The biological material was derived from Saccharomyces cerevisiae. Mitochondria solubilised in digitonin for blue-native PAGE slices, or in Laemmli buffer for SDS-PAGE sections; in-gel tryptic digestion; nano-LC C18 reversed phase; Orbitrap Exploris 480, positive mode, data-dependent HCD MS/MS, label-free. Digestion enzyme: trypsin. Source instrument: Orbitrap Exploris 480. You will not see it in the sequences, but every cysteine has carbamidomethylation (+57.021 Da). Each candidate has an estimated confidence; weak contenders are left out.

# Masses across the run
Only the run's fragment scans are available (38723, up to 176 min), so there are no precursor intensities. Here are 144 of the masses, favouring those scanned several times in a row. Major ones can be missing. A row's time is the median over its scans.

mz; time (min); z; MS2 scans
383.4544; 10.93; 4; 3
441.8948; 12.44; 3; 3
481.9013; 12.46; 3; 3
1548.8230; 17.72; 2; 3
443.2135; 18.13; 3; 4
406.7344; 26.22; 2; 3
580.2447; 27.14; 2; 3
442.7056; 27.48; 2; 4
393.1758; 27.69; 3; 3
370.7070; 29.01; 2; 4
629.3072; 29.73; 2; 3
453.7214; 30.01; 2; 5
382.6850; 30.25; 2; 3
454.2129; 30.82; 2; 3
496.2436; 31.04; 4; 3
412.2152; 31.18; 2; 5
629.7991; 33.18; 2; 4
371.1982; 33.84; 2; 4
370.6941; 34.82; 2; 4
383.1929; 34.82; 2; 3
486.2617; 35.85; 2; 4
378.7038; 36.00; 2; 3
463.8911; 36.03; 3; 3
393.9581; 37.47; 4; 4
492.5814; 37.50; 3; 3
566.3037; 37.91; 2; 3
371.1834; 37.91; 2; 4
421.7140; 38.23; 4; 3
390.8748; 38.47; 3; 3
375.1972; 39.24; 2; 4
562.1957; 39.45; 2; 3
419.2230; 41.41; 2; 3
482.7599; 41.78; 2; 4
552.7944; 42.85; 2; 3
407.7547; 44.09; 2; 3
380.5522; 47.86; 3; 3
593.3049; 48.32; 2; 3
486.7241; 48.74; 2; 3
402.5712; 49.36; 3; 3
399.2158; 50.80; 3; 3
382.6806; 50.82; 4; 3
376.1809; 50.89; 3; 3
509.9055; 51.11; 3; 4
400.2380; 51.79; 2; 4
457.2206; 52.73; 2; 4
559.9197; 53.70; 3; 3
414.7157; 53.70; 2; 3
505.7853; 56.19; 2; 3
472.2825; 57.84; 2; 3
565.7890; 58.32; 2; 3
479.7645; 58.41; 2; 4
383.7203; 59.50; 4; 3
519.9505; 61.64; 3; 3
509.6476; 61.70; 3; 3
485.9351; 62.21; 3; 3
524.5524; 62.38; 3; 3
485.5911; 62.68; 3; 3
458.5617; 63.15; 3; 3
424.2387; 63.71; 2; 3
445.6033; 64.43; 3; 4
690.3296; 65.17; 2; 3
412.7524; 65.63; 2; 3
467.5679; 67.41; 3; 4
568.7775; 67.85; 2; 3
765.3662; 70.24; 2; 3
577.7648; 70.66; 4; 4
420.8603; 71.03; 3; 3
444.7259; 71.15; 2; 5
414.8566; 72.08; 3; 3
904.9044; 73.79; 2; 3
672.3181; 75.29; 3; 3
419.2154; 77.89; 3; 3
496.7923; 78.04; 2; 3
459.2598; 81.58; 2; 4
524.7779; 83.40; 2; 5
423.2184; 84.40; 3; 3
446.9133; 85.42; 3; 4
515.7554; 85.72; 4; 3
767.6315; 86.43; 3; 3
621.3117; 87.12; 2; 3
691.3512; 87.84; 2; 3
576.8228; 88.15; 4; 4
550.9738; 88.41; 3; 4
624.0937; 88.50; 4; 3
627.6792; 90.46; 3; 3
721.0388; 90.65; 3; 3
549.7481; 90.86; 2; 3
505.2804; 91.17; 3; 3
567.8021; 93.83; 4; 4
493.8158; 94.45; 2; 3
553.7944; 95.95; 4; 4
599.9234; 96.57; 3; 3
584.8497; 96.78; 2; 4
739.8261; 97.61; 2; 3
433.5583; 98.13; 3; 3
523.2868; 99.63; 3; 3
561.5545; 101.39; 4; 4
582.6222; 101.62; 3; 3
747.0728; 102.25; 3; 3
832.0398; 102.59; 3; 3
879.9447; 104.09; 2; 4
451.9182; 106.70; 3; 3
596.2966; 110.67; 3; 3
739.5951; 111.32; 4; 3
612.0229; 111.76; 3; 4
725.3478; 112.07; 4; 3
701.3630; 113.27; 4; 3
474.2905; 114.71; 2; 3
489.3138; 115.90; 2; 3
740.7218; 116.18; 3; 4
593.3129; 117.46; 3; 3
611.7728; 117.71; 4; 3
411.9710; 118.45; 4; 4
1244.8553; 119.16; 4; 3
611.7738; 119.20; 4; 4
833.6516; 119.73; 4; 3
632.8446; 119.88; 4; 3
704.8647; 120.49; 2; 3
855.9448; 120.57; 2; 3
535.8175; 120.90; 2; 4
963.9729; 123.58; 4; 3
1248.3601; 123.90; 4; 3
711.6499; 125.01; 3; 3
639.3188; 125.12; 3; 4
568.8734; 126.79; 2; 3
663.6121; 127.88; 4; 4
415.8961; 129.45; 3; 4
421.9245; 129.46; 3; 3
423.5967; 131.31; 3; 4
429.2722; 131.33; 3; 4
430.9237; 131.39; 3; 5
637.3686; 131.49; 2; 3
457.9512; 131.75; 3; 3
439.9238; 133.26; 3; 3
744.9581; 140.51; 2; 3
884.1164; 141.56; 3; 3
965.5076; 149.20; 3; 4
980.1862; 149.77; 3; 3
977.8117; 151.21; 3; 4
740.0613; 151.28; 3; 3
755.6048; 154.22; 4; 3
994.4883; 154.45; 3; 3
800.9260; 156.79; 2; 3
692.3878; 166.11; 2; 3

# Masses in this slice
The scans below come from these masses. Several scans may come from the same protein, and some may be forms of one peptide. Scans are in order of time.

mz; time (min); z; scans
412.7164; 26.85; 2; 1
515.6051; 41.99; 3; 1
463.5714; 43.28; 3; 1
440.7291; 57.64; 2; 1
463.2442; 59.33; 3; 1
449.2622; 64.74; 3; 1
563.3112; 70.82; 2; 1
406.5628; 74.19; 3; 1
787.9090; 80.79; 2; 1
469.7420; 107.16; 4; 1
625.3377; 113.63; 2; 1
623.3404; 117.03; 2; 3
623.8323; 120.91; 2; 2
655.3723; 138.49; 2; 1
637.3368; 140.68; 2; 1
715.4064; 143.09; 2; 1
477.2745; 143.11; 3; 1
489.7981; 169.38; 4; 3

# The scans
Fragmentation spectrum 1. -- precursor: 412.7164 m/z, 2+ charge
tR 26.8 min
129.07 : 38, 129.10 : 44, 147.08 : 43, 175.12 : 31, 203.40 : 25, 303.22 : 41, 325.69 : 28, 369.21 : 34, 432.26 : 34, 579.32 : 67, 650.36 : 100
Proposed sequence: SSAFEKR
Confidence: 99%
Source protein: Small ribosomal subunit protein uS7m (RSM7, P47150)
Ion assignments:
mz,ion
147.08,a2
175.12,y1
303.22,y2
325.69,y5++
369.21,y6++
432.26,y3
579.32,y4
650.36,y5

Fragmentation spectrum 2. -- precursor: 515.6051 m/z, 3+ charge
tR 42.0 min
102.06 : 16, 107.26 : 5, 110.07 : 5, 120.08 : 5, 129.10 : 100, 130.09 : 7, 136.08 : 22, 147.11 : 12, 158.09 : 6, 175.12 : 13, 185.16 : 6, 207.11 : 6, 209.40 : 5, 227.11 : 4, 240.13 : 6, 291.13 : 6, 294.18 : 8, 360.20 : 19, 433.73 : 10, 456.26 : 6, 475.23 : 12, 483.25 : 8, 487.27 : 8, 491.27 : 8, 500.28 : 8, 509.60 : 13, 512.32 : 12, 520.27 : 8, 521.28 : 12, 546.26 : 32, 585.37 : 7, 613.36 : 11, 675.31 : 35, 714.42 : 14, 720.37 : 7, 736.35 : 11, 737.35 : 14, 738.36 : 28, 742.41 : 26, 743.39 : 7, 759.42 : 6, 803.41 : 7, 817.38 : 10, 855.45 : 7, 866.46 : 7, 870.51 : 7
Proposed sequence: RLLETEKEADANR
Confidence: 99%
Source protein: Protein SCO2, mitochondrial (SCO2, P38072)
Ion assignments:
mz,ion
102.06,E immonium
158.09,y1-NH3
175.12,y1
360.20,y3
475.23,y4
491.27,b8-H2O++
500.28,b8++
509.60,p-H2O+++
512.32,b4
546.26,y5
585.37,a5
613.36,b5
675.31,y6
714.42,a6
742.41,b6
870.51,b7

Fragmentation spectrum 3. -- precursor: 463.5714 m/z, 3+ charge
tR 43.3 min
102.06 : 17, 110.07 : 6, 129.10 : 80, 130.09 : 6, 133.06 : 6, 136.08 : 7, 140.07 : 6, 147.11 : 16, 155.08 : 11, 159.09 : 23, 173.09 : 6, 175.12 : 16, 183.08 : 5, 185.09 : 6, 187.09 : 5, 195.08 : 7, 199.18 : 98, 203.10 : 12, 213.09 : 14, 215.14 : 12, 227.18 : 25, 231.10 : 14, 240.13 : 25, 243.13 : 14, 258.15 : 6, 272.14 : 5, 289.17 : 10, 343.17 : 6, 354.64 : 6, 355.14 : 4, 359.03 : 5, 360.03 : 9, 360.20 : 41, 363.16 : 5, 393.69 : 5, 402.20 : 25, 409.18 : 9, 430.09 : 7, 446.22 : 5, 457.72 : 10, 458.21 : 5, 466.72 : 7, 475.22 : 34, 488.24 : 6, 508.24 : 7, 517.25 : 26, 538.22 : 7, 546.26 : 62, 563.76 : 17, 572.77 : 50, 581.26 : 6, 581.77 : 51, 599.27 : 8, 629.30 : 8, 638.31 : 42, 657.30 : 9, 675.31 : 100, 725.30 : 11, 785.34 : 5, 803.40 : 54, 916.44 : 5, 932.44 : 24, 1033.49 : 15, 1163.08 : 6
Relative to scan 2, this peptide measures about 156.10 Da lighter. The peaks in common include scan 2's y1, y3, y4, y5 and y6.
Proposed sequence: LLETEKEADANR
Confidence: 99%
Source protein: Protein SCO2, mitochondrial (SCO2, P38072)
Ion assignments:
mz,ion
102.06,E immonium
175.12,y1
199.18,a2
203.10,int. ET-CO
213.09,int. ET-H2O
215.14,int. LE-CO
227.18,b2
231.10,int. ET
240.13,int. EK-H2O
243.13,int. LE
258.15,int. EK
272.14,y2-NH3
343.17,y3-NH3
360.20,y3
393.69,y7-NH3++
402.20,y7++
457.72,y8-H2O++
458.21,y8-NH3++
466.72,y8++
475.22,y4
488.24,int. ETEK
508.24,y9-H2O++
517.25,y9++
546.26,y5
572.77,y10-H2O++
581.77,y10++
629.30,y11-H2O++
638.31,y11++
657.30,y6-H2O
675.31,y6
803.40,y7
932.44,y8
1033.49,y9

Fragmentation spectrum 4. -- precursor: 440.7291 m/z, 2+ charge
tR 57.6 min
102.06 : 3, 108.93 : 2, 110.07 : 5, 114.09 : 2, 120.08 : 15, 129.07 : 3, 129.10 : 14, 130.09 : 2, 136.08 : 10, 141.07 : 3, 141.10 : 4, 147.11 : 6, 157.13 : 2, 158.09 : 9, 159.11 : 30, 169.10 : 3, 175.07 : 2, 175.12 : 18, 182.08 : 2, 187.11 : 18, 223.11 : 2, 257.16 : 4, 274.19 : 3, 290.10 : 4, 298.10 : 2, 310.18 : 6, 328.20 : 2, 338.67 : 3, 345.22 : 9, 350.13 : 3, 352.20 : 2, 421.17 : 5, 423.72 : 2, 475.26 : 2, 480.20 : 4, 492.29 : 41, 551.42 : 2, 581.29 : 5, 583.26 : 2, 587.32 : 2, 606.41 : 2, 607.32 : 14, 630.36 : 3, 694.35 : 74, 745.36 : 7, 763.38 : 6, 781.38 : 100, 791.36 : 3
Proposed sequence: VSSDFAVR
Confidence: 99%
Source protein: Small ribosomal subunit protein uS7m (RSM7, P47150)
Ion assignments:
mz,ion
120.08,F immonium
158.09,y1-NH3
159.11,a2
169.10,b2-H2O
175.07,int. SS
175.12,y1
187.11,b2
257.16,y2-NH3
274.19,y2
290.10,int. SSD
328.20,y3-NH3
338.67,y6-H2O++
345.22,y3
350.13,int. SDF
421.17,int. SDFA
492.29,y4
607.32,y5
694.35,y6
763.38,y7-H2O
781.38,y7

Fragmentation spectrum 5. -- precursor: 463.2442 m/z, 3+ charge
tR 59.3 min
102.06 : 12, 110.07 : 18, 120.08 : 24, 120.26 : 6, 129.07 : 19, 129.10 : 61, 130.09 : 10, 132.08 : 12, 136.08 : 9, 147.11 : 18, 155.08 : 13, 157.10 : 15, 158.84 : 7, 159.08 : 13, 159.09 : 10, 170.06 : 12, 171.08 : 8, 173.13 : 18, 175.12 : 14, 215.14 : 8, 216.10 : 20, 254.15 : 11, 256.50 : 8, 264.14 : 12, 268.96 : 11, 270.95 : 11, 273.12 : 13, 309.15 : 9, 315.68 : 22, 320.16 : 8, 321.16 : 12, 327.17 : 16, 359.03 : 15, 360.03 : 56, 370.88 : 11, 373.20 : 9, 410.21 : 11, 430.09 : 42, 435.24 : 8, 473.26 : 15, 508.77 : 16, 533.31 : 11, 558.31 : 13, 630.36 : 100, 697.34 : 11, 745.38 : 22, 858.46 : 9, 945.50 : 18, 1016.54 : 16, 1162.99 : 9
Proposed sequence: TNGVASLDPTKER
Confidence: 99%
Source protein: Protein PET117, mitochondrial (PET117, Q02771)
Ion assignments:
mz,ion
102.06,E immonium
175.12,y1
216.10,b2
273.12,b3
315.68,y5++
373.20,y6++
473.26,y8++
508.77,y9++
533.31,y4
558.31,y10++
630.36,y5
745.38,y6
858.46,y7
945.50,y8
1016.54,y9

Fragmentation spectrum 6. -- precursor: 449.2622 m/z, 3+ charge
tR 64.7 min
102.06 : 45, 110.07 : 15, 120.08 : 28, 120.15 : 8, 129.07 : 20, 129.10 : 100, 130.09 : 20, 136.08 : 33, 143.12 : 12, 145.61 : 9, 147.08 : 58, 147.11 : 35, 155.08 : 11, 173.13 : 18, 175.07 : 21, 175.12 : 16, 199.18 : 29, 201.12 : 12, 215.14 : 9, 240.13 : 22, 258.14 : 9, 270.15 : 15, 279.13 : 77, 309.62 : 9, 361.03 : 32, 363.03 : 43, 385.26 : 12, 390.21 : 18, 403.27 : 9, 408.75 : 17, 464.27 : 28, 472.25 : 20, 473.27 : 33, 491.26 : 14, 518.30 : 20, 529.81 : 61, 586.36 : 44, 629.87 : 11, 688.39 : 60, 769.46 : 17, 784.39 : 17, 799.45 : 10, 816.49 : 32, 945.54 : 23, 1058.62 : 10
Proposed sequence: SSLLEKGLDGAKK
Confidence: 99%
Source protein: Dermcidin (DCD, P81605, Homo sapiens), a common contaminant
Ion assignments:
mz,ion
102.06,E immonium
129.07,int. GA
129.10,y1-H2O
130.09,y1-NH3
147.08,a2
147.11,y1
173.13,int. SL-CO
175.07,b2
201.12,int. SL
240.13,int. EK-H2O
258.14,int. EK
270.15,b3-H2O
385.26,y4-H2O
403.27,y4
408.75,y8++
464.27,y9-H2O++
472.25,b9++
473.27,y9++
518.30,y5
529.81,y10++
586.36,y11++
629.87,y12++
688.39,y7
816.49,y8
945.54,y9
1058.62,y10

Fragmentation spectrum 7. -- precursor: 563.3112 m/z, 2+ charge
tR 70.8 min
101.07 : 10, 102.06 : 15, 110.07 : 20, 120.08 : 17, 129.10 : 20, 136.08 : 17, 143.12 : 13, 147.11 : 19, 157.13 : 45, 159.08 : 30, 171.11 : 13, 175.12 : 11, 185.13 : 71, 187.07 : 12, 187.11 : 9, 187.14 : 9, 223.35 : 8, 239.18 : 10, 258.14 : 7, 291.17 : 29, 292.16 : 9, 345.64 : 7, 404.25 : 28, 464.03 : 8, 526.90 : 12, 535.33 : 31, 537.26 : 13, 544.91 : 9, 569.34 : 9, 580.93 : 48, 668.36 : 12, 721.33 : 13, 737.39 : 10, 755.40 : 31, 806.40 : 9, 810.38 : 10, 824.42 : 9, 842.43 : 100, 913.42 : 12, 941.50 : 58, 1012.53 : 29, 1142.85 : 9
Proposed sequence: LAVSSTYIGSK
Confidence: 99%
Source protein: Ubiquinone biosynthesis protein COQ9, mitochondrial (COQ9, Q05779)
Ion assignments:
mz,ion
129.10,y1-H2O
136.08,Y immonium
143.12,int. AV-CO
147.11,y1
157.13,a2
171.11,int. AV
185.13,b2
187.11,int. VS
258.14,int. AVS
291.17,y3
404.25,y4
668.36,y6
737.39,y7-H2O
755.40,y7
824.42,y8-H2O
842.43,y8
941.50,y9
1012.53,y10

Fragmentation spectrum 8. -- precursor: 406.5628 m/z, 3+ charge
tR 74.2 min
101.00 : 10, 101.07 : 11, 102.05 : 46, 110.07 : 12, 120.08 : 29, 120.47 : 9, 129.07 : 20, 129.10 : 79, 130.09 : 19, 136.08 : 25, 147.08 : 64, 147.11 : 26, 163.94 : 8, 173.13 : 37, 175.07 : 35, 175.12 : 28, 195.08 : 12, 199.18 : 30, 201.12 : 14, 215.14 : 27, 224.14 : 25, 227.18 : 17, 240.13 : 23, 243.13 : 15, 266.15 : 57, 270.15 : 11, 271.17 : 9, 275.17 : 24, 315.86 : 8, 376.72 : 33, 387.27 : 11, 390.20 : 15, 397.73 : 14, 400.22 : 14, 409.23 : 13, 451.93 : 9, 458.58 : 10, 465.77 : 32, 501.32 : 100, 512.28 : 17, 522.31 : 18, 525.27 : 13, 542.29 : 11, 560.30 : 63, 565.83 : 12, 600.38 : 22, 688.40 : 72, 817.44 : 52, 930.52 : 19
Against scan 6, this peptide measures about 128.10 Da lighter. The peaks in common include scan 6's b2 and y1. Shifted by that mass: that scan's y4 to 275.17 (y3 here), y5 to 390.20 (y4 here), y7 to 560.30 (y6 here), y8 to 688.40 (y7 here), y9 to 817.44 (y8 here).
Proposed sequence: SSLLEKGLDGAK
Confidence: 99%
Source protein: Dermcidin (DCD, P81605, Homo sapiens), a common contaminant
Ion assignments:
mz,ion
101.07,int. GA-CO
102.05,E immonium
129.07,int. GA
129.10,y1-H2O
130.09,y1-NH3
147.08,a2
147.11,y1
175.07,b2
199.18,int. LL-CO
201.12,y2-NH3
215.14,int. LE-CO
227.18,int. LL
243.13,int. LE
270.15,b3-H2O
275.17,y3
390.20,y4
400.22,y8-H2O++
409.23,y8++
465.77,y9++
522.31,y10++
542.29,y6-H2O
560.30,y6
565.83,y11++
688.40,y7
817.44,y8
930.52,y9

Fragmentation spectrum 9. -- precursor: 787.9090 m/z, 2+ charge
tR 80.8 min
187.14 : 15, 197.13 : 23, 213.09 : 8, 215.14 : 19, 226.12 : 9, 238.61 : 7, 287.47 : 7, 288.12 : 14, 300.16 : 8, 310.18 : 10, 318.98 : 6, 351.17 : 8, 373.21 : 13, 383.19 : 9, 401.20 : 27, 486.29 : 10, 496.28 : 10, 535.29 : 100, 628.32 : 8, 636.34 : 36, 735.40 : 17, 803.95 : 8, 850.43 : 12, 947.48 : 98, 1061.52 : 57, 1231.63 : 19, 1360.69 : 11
Proposed sequence: LTEGINPDVTPQYK
Confidence: 99%
Source protein: Ubiquinone biosynthesis protein COQ9, mitochondrial (COQ9, Q05779)
Ion assignments:
mz,ion
187.14,a2
197.13,b2-H2O
213.09,int. PD
215.14,b2
226.12,int. PQ
288.12,int. TEG
300.16,int. EGI
310.18,y2
373.21,a4
383.19,b4-H2O
401.20,b4
496.28,b5-H2O
535.29,y4
628.32,b6
636.34,y5
735.40,y6
850.43,y7
947.48,y8
1061.52,y9
1231.63,y11
1360.69,y12

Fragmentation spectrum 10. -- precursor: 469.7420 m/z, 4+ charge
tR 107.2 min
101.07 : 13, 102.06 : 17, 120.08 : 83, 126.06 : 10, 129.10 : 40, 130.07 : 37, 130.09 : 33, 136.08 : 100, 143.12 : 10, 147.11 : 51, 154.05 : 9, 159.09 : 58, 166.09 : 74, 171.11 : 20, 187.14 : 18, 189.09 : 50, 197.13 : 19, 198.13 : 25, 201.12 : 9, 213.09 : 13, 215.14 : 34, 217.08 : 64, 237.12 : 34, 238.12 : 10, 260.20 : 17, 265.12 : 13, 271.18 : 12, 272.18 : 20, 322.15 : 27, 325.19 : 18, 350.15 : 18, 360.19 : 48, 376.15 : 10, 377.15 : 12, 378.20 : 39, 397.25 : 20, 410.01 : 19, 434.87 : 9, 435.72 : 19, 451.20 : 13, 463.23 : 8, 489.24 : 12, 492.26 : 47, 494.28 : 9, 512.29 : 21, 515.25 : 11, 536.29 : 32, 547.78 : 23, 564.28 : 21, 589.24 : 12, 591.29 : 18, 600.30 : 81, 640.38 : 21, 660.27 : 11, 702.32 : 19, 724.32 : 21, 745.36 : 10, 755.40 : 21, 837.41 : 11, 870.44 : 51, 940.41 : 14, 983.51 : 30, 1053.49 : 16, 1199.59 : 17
Proposed sequence: LTYWISELDDKDHIK
Confidence: 99%
Source protein: Protein SCO2, mitochondrial (SCO2, P38072)
Ion assignments:
mz,ion
102.06,E immonium
129.10,y1-H2O
130.09,y1-NH3
136.08,Y immonium
147.11,y1
159.09,W immonium
187.14,a2
189.09,int. SE-CO
197.13,b2-H2O
201.12,int. IS
215.14,b2
217.08,int. SE
237.12,int. TY-CO
260.20,y2
265.12,int. TY
322.15,int. YW-CO
350.15,int. YW
360.19,b3-H2O
378.20,b3
397.25,y3
435.72,y7++
451.20,int. TYW
463.23,int. YWI
492.26,y8++
494.28,y4-H2O
512.29,y4
536.29,a4
547.78,y9-H2O++
564.28,b4
591.29,y10-H2O++
600.30,y10++
640.38,y5
755.40,y6
870.44,y7
983.51,y8
1199.59,y10

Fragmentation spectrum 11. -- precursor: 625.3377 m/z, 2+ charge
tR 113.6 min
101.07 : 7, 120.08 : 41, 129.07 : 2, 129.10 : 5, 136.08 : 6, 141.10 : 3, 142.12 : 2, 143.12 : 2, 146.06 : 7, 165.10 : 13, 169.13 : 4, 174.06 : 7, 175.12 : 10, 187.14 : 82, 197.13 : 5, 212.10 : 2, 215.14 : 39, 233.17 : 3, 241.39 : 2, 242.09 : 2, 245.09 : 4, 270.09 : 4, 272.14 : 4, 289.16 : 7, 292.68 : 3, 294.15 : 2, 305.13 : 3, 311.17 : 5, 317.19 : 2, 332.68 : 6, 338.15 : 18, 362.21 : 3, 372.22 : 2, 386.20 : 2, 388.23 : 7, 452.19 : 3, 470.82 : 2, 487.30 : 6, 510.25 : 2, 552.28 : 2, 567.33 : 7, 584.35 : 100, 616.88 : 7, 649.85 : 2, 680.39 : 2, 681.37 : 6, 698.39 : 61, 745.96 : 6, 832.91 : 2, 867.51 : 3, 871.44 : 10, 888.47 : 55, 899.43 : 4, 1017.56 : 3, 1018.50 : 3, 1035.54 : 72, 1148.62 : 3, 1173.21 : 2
Proposed sequence: TLFW[Trp->Kynurenin]NPVVNR
Confidence: 90%
Source protein: Cytochrome c oxidase subunit 13, mitochondrial (COX13, P32799)
Ion assignments:
mz,ion
120.08,F immonium
175.12,y1
187.14,a2
197.13,b2-H2O
212.10,int. NP
215.14,b2
272.14,y2-NH3
289.16,y2
292.68,y5++
305.13,int. W[Trp->Kynurenin]N
311.17,int. NPV
338.15,int. FW[Trp->Kynurenin]
362.21,b3
388.23,y3
452.19,int. FW[Trp->Kynurenin]N
487.30,y4
552.28,b4
567.33,y5-NH3
584.35,y5
681.37,y6-NH3
698.39,y6
871.44,y7-NH3
888.47,y7
1018.50,y8-NH3
1035.54,y8
1148.62,y9

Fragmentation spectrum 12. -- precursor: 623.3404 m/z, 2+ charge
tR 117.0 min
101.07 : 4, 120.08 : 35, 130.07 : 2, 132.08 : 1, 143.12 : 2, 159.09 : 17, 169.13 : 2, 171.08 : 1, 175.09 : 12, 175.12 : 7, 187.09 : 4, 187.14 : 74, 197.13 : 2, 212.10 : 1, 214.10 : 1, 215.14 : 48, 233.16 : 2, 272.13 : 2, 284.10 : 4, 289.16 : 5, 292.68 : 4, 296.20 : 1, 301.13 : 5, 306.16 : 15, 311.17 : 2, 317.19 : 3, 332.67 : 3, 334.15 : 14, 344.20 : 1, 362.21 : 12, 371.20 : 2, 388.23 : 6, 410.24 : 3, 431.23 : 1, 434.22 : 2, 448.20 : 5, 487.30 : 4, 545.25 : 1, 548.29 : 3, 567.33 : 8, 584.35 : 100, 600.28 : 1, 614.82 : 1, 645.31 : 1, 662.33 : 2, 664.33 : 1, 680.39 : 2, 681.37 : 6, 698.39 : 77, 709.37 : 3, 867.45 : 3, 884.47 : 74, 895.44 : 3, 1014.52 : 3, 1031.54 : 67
Against scan 11, this peptide measures about 3.99 Da lighter. Recurring here: that scan's b3, y1, y2, y3, y4, y5, y5++ and y6. Moved by the same mass: that scan's b4 to 548.29, y7 to 884.47, y8 to 1031.54.
Proposed sequence: TLFWNPVVNR
Confidence: 99%
Source protein: Cytochrome c oxidase subunit 13, mitochondrial (COX13, P32799)
Ion assignments:
mz,ion
120.08,F immonium
159.09,W immonium
175.12,y1
187.14,a2
197.13,b2-H2O
212.10,int. NP
215.14,b2
272.13,y2-NH3
289.16,y2
292.68,y5++
296.20,int. PVV
301.13,int. WN
306.16,int. FW-CO
311.17,int. NPV
334.15,int. FW
344.20,b3-H2O
362.21,b3
371.20,y3-NH3
388.23,y3
410.24,int. NPVV
434.22,y7-NH3++
448.20,int. FWN
487.30,y4
545.25,int. FWNP
548.29,b4
567.33,y5-NH3
584.35,y5
614.82,p-NH3++
645.31,b5-NH3
662.33,b5
681.37,y6-NH3
698.39,y6
867.45,y7-NH3
884.47,y7
1014.52,y8-NH3
1031.54,y8

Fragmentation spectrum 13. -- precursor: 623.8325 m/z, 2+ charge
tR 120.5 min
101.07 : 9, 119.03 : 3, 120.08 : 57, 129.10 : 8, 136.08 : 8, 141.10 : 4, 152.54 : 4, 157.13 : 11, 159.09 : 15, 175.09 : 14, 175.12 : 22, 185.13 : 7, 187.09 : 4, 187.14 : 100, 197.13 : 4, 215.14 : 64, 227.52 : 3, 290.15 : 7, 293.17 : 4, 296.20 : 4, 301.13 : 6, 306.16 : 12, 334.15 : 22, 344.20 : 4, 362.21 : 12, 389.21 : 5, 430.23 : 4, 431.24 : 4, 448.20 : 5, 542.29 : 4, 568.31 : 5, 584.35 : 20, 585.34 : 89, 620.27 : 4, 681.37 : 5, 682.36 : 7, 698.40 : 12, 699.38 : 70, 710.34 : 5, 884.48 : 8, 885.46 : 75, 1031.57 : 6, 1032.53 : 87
Compared with scan 12, this peptide measures about 0.98 Da heavier. Recurring here: that scan's b2, b3 and y1. Moved by the same mass, divided by the ion's charge: scan 12's y2 to 290.15, y3 to 389.21, y5 to 585.34, y5++ to 293.17, y6 to 699.38.
Proposed sequence: TLFWNPVVN[Deamidated]R
Confidence: 99%
Source protein: Cytochrome c oxidase subunit 13, mitochondrial (COX13, P32799)
Ion assignments:
mz,ion
120.08,F immonium
159.09,W immonium
175.12,y1
187.14,a2
197.13,b2-H2O
215.14,b2
290.15,y2
293.17,y5++
296.20,int. PVV
301.13,int. WN
306.16,int. FW-CO
334.15,int. FW
344.20,b3-H2O
362.21,b3
389.21,y3
448.20,int. FWN
568.31,y5-NH3
585.34,y5
682.36,y6-NH3
699.38,y6
885.46,y7
1032.53,y8

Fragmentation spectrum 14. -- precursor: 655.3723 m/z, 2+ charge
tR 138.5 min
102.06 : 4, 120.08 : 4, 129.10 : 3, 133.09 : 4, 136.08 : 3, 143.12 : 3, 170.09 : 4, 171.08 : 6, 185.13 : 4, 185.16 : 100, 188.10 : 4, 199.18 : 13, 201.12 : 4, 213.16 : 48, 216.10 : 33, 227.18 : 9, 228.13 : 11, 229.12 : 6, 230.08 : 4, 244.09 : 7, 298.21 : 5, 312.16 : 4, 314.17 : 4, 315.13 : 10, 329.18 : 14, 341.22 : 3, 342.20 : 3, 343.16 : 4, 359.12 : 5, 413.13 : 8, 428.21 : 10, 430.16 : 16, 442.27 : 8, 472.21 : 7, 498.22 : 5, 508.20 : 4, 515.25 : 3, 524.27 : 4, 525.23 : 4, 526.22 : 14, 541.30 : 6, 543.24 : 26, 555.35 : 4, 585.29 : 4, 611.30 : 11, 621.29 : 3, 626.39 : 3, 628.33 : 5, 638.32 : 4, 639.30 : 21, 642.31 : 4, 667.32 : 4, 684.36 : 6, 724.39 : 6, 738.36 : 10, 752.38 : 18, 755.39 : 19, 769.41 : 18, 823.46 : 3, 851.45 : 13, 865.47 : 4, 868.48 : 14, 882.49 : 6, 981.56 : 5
Proposed sequence: LVLPYLDVDLK with a sodium ion in place of a proton (+21.982 Da); the site is not settled
Confidence: 30%
Source protein: Isocitrate dehydrogenase [NADP] cytoplasmic (IDP2, P41939), if the peptide is right
Ion assignments:
mz,ion
129.10,y1-H2O
136.08,Y immonium
185.16,a2
213.16,b2
611.30,y5
724.39,y6

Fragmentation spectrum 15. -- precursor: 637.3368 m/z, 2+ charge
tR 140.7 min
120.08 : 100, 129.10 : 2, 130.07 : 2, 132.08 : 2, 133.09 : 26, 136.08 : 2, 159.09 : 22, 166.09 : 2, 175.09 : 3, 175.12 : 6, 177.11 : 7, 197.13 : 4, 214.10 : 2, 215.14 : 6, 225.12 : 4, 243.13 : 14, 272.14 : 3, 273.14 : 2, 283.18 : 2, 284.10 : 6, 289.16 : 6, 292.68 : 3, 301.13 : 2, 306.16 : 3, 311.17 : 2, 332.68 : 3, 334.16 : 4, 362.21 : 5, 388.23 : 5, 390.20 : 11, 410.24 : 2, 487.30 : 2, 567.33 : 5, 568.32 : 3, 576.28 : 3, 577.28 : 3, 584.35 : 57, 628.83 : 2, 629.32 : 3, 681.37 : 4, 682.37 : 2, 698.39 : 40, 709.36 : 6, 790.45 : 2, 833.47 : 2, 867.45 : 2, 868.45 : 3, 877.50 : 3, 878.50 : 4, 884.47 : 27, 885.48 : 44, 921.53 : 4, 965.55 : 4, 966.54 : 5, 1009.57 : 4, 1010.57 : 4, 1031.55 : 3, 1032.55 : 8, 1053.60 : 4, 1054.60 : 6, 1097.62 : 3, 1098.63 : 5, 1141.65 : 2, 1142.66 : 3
Against scan 12, the neutral mass is about 27.99 Da heavier. The peaks in common include that scan's y2, y3, y4, y5, y5++, y6, y7 and y8. Moved by the same mass: that scan's b2 to 243.13, b3 to 390.20, b4 to 576.28.
Proposed sequence: [Formyl]-TLFWNPVVNR
Confidence: 90%
Source protein: Cytochrome c oxidase subunit 13, mitochondrial (COX13, P32799)
Ion assignments:
mz,ion
120.08,F immonium
159.09,W immonium
175.12,y1
197.13,int. PV
215.14,a2
225.12,b2-H2O
243.13,b2
272.14,y2-NH3
273.14,int. WN-CO
289.16,y2
292.68,y5++
301.13,int. WN
306.16,int. FW-CO
311.17,int. NPV
334.16,int. FW
362.21,a3
388.23,y3
390.20,b3
410.24,int. NPVV
487.30,y4
567.33,y5-NH3
576.28,b4
584.35,y5
628.83,p-NH3++
681.37,y6-NH3
698.39,y6
867.45,y7-NH3
884.47,y7
1031.55,y8

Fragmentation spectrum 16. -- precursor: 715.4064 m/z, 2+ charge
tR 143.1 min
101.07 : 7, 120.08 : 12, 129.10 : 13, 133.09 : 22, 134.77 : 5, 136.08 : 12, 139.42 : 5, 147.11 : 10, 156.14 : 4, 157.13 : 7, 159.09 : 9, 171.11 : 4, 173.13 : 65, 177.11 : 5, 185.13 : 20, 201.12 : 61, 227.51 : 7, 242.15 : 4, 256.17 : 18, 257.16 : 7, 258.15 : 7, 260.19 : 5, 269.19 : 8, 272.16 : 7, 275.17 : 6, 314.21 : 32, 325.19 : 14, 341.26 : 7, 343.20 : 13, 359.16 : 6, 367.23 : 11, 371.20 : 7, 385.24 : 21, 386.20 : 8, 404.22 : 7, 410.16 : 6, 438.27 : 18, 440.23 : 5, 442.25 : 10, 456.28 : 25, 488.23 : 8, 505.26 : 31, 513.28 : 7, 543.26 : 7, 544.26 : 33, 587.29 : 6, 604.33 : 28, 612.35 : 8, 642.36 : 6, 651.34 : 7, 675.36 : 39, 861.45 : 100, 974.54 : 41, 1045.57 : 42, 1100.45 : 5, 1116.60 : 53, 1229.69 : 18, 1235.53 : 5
Proposed sequence: SIIAAIWAVTEQK
Confidence: 99%
Source protein: Large ribosomal subunit protein mL44 (MRPL3, P36516)
Ion assignments:
mz,ion
101.07,Q immonium
129.10,y1-H2O
147.11,y1
157.13,int. IA-CO
159.09,W immonium
171.11,int. AV
173.13,a2
185.13,int. IA
201.12,b2
256.17,int. IAA
257.16,y2-H2O
258.15,y2-NH3
272.16,int. AVT
275.17,y2
314.21,b3
359.16,int. TEQ
367.23,b4-H2O
385.24,b4
386.20,y3-H2O
404.22,y3
438.27,b5-H2O
442.25,int. AAIW
456.28,b5
488.23,y4-NH3
505.26,y4
604.33,y5
675.36,y6
861.45,y7
974.54,y8
1045.57,y9
1116.60,y10
1229.69,y11

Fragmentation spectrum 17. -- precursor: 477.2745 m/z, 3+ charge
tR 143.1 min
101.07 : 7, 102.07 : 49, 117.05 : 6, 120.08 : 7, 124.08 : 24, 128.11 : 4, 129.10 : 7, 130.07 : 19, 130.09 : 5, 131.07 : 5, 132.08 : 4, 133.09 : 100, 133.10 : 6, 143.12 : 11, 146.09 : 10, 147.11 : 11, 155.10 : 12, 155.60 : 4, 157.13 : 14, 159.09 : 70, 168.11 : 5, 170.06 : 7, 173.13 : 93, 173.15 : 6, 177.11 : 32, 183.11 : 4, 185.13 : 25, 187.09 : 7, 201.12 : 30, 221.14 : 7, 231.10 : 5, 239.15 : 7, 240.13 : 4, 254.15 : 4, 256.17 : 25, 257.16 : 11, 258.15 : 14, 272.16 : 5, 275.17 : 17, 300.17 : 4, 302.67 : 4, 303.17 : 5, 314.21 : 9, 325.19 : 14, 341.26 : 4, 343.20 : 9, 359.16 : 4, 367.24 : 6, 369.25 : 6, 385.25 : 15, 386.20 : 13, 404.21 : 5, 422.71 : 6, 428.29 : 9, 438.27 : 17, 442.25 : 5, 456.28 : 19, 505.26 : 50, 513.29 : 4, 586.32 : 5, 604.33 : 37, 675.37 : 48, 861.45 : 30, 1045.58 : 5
The same neutral mass as scan 16, at another charge and at about the same time. The peaks in common include that scan's y1, y2, y3, y4, y5, y6, y7 and y9.
Proposed sequence: SIIAAIWAVTEQK
Confidence: 99%
Source protein: Large ribosomal subunit protein mL44 (MRPL3, P36516)
Ion assignments:
mz,ion
101.07,Q immonium
129.10,y1-H2O
130.09,y1-NH3
147.11,y1
157.13,int. IA-CO
159.09,W immonium
173.13,a2
183.11,b2-H2O
185.13,int. IA
201.12,b2
231.10,int. TE
254.15,int. AVT-H2O
256.17,int. IAA
257.16,y2-H2O
258.15,y2-NH3
272.16,int. AVT
275.17,y2
300.17,int. IW
302.67,y5++
314.21,b3
367.24,b4-H2O
369.25,int. IIAA
385.25,b4
386.20,y3-H2O
404.21,y3
422.71,y7-NH3++
428.29,a5
438.27,b5-H2O
442.25,int. AAIW
456.28,b5
505.26,y4
586.32,y5-H2O
604.33,y5
675.37,y6
861.45,y7
1045.58,y9

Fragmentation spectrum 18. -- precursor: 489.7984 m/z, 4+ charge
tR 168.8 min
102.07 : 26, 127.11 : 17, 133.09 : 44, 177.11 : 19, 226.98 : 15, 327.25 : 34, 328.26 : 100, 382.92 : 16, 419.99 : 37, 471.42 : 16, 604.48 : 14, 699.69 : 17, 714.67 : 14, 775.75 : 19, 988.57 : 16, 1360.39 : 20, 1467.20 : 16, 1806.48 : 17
Proposed sequence: not identified

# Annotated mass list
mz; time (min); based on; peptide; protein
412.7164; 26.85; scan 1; SSAFEKR; RSM7
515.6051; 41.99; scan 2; RLLETEKEADANR; SCO2
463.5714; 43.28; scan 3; LLETEKEADANR; SCO2
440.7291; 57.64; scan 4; VSSDFAVR; RSM7
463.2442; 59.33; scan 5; TNGVASLDPTKER; PET117
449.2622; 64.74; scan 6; SSLLEKGLDGAKK; DCD of Homo sapiens, a contaminant
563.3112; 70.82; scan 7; LAVSSTYIGSK; COQ9
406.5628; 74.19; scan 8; SSLLEKGLDGAK; DCD of Homo sapiens, a contaminant
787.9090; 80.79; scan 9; LTEGINPDVTPQYK; COQ9
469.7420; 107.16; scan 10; LTYWISELDDKDHIK; SCO2
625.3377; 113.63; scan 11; TLFW[Trp->Kynurenin]NPVVNR; COX13
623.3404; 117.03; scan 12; TLFWNPVVNR; COX13
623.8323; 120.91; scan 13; TLFWNPVVN[Deamidated]R; COX13
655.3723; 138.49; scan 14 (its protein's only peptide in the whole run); LVLPYLDVDLK with a sodium ion in place of a proton (+21.982 Da) (unlocalised) (only a guess); IDP2, if the peptide is right (rests on one peptide)
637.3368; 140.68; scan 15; [Formyl]-TLFWNPVVNR; COX13
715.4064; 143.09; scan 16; SIIAAIWAVTEQK; MRPL3
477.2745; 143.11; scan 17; SIIAAIWAVTEQK; MRPL3
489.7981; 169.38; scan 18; no label; -

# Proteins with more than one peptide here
- Scans 1 and 4: 2 peptides of Small ribosomal subunit protein uS7m (RSM7, P47150). These scans cover residues 204-211 and 224-230 of its 247 residues.
- Scans 2, 3 and 10: 3 peptides of Protein SCO2, mitochondrial (SCO2, P38072). These scans cover residues 102-114 and 165-179 of its 301 residues.
- Scans 6 and 8: 2 peptides of Dermcidin (DCD, P81605, Homo sapiens), a common contaminant. These scans cover residues 63-75 of its 110 residues.
- Scans 7 and 9: 2 peptides of Ubiquinone biosynthesis protein COQ9, mitochondrial (COQ9, Q05779). These scans cover residues 110-123 and 193-203 of its 260 residues.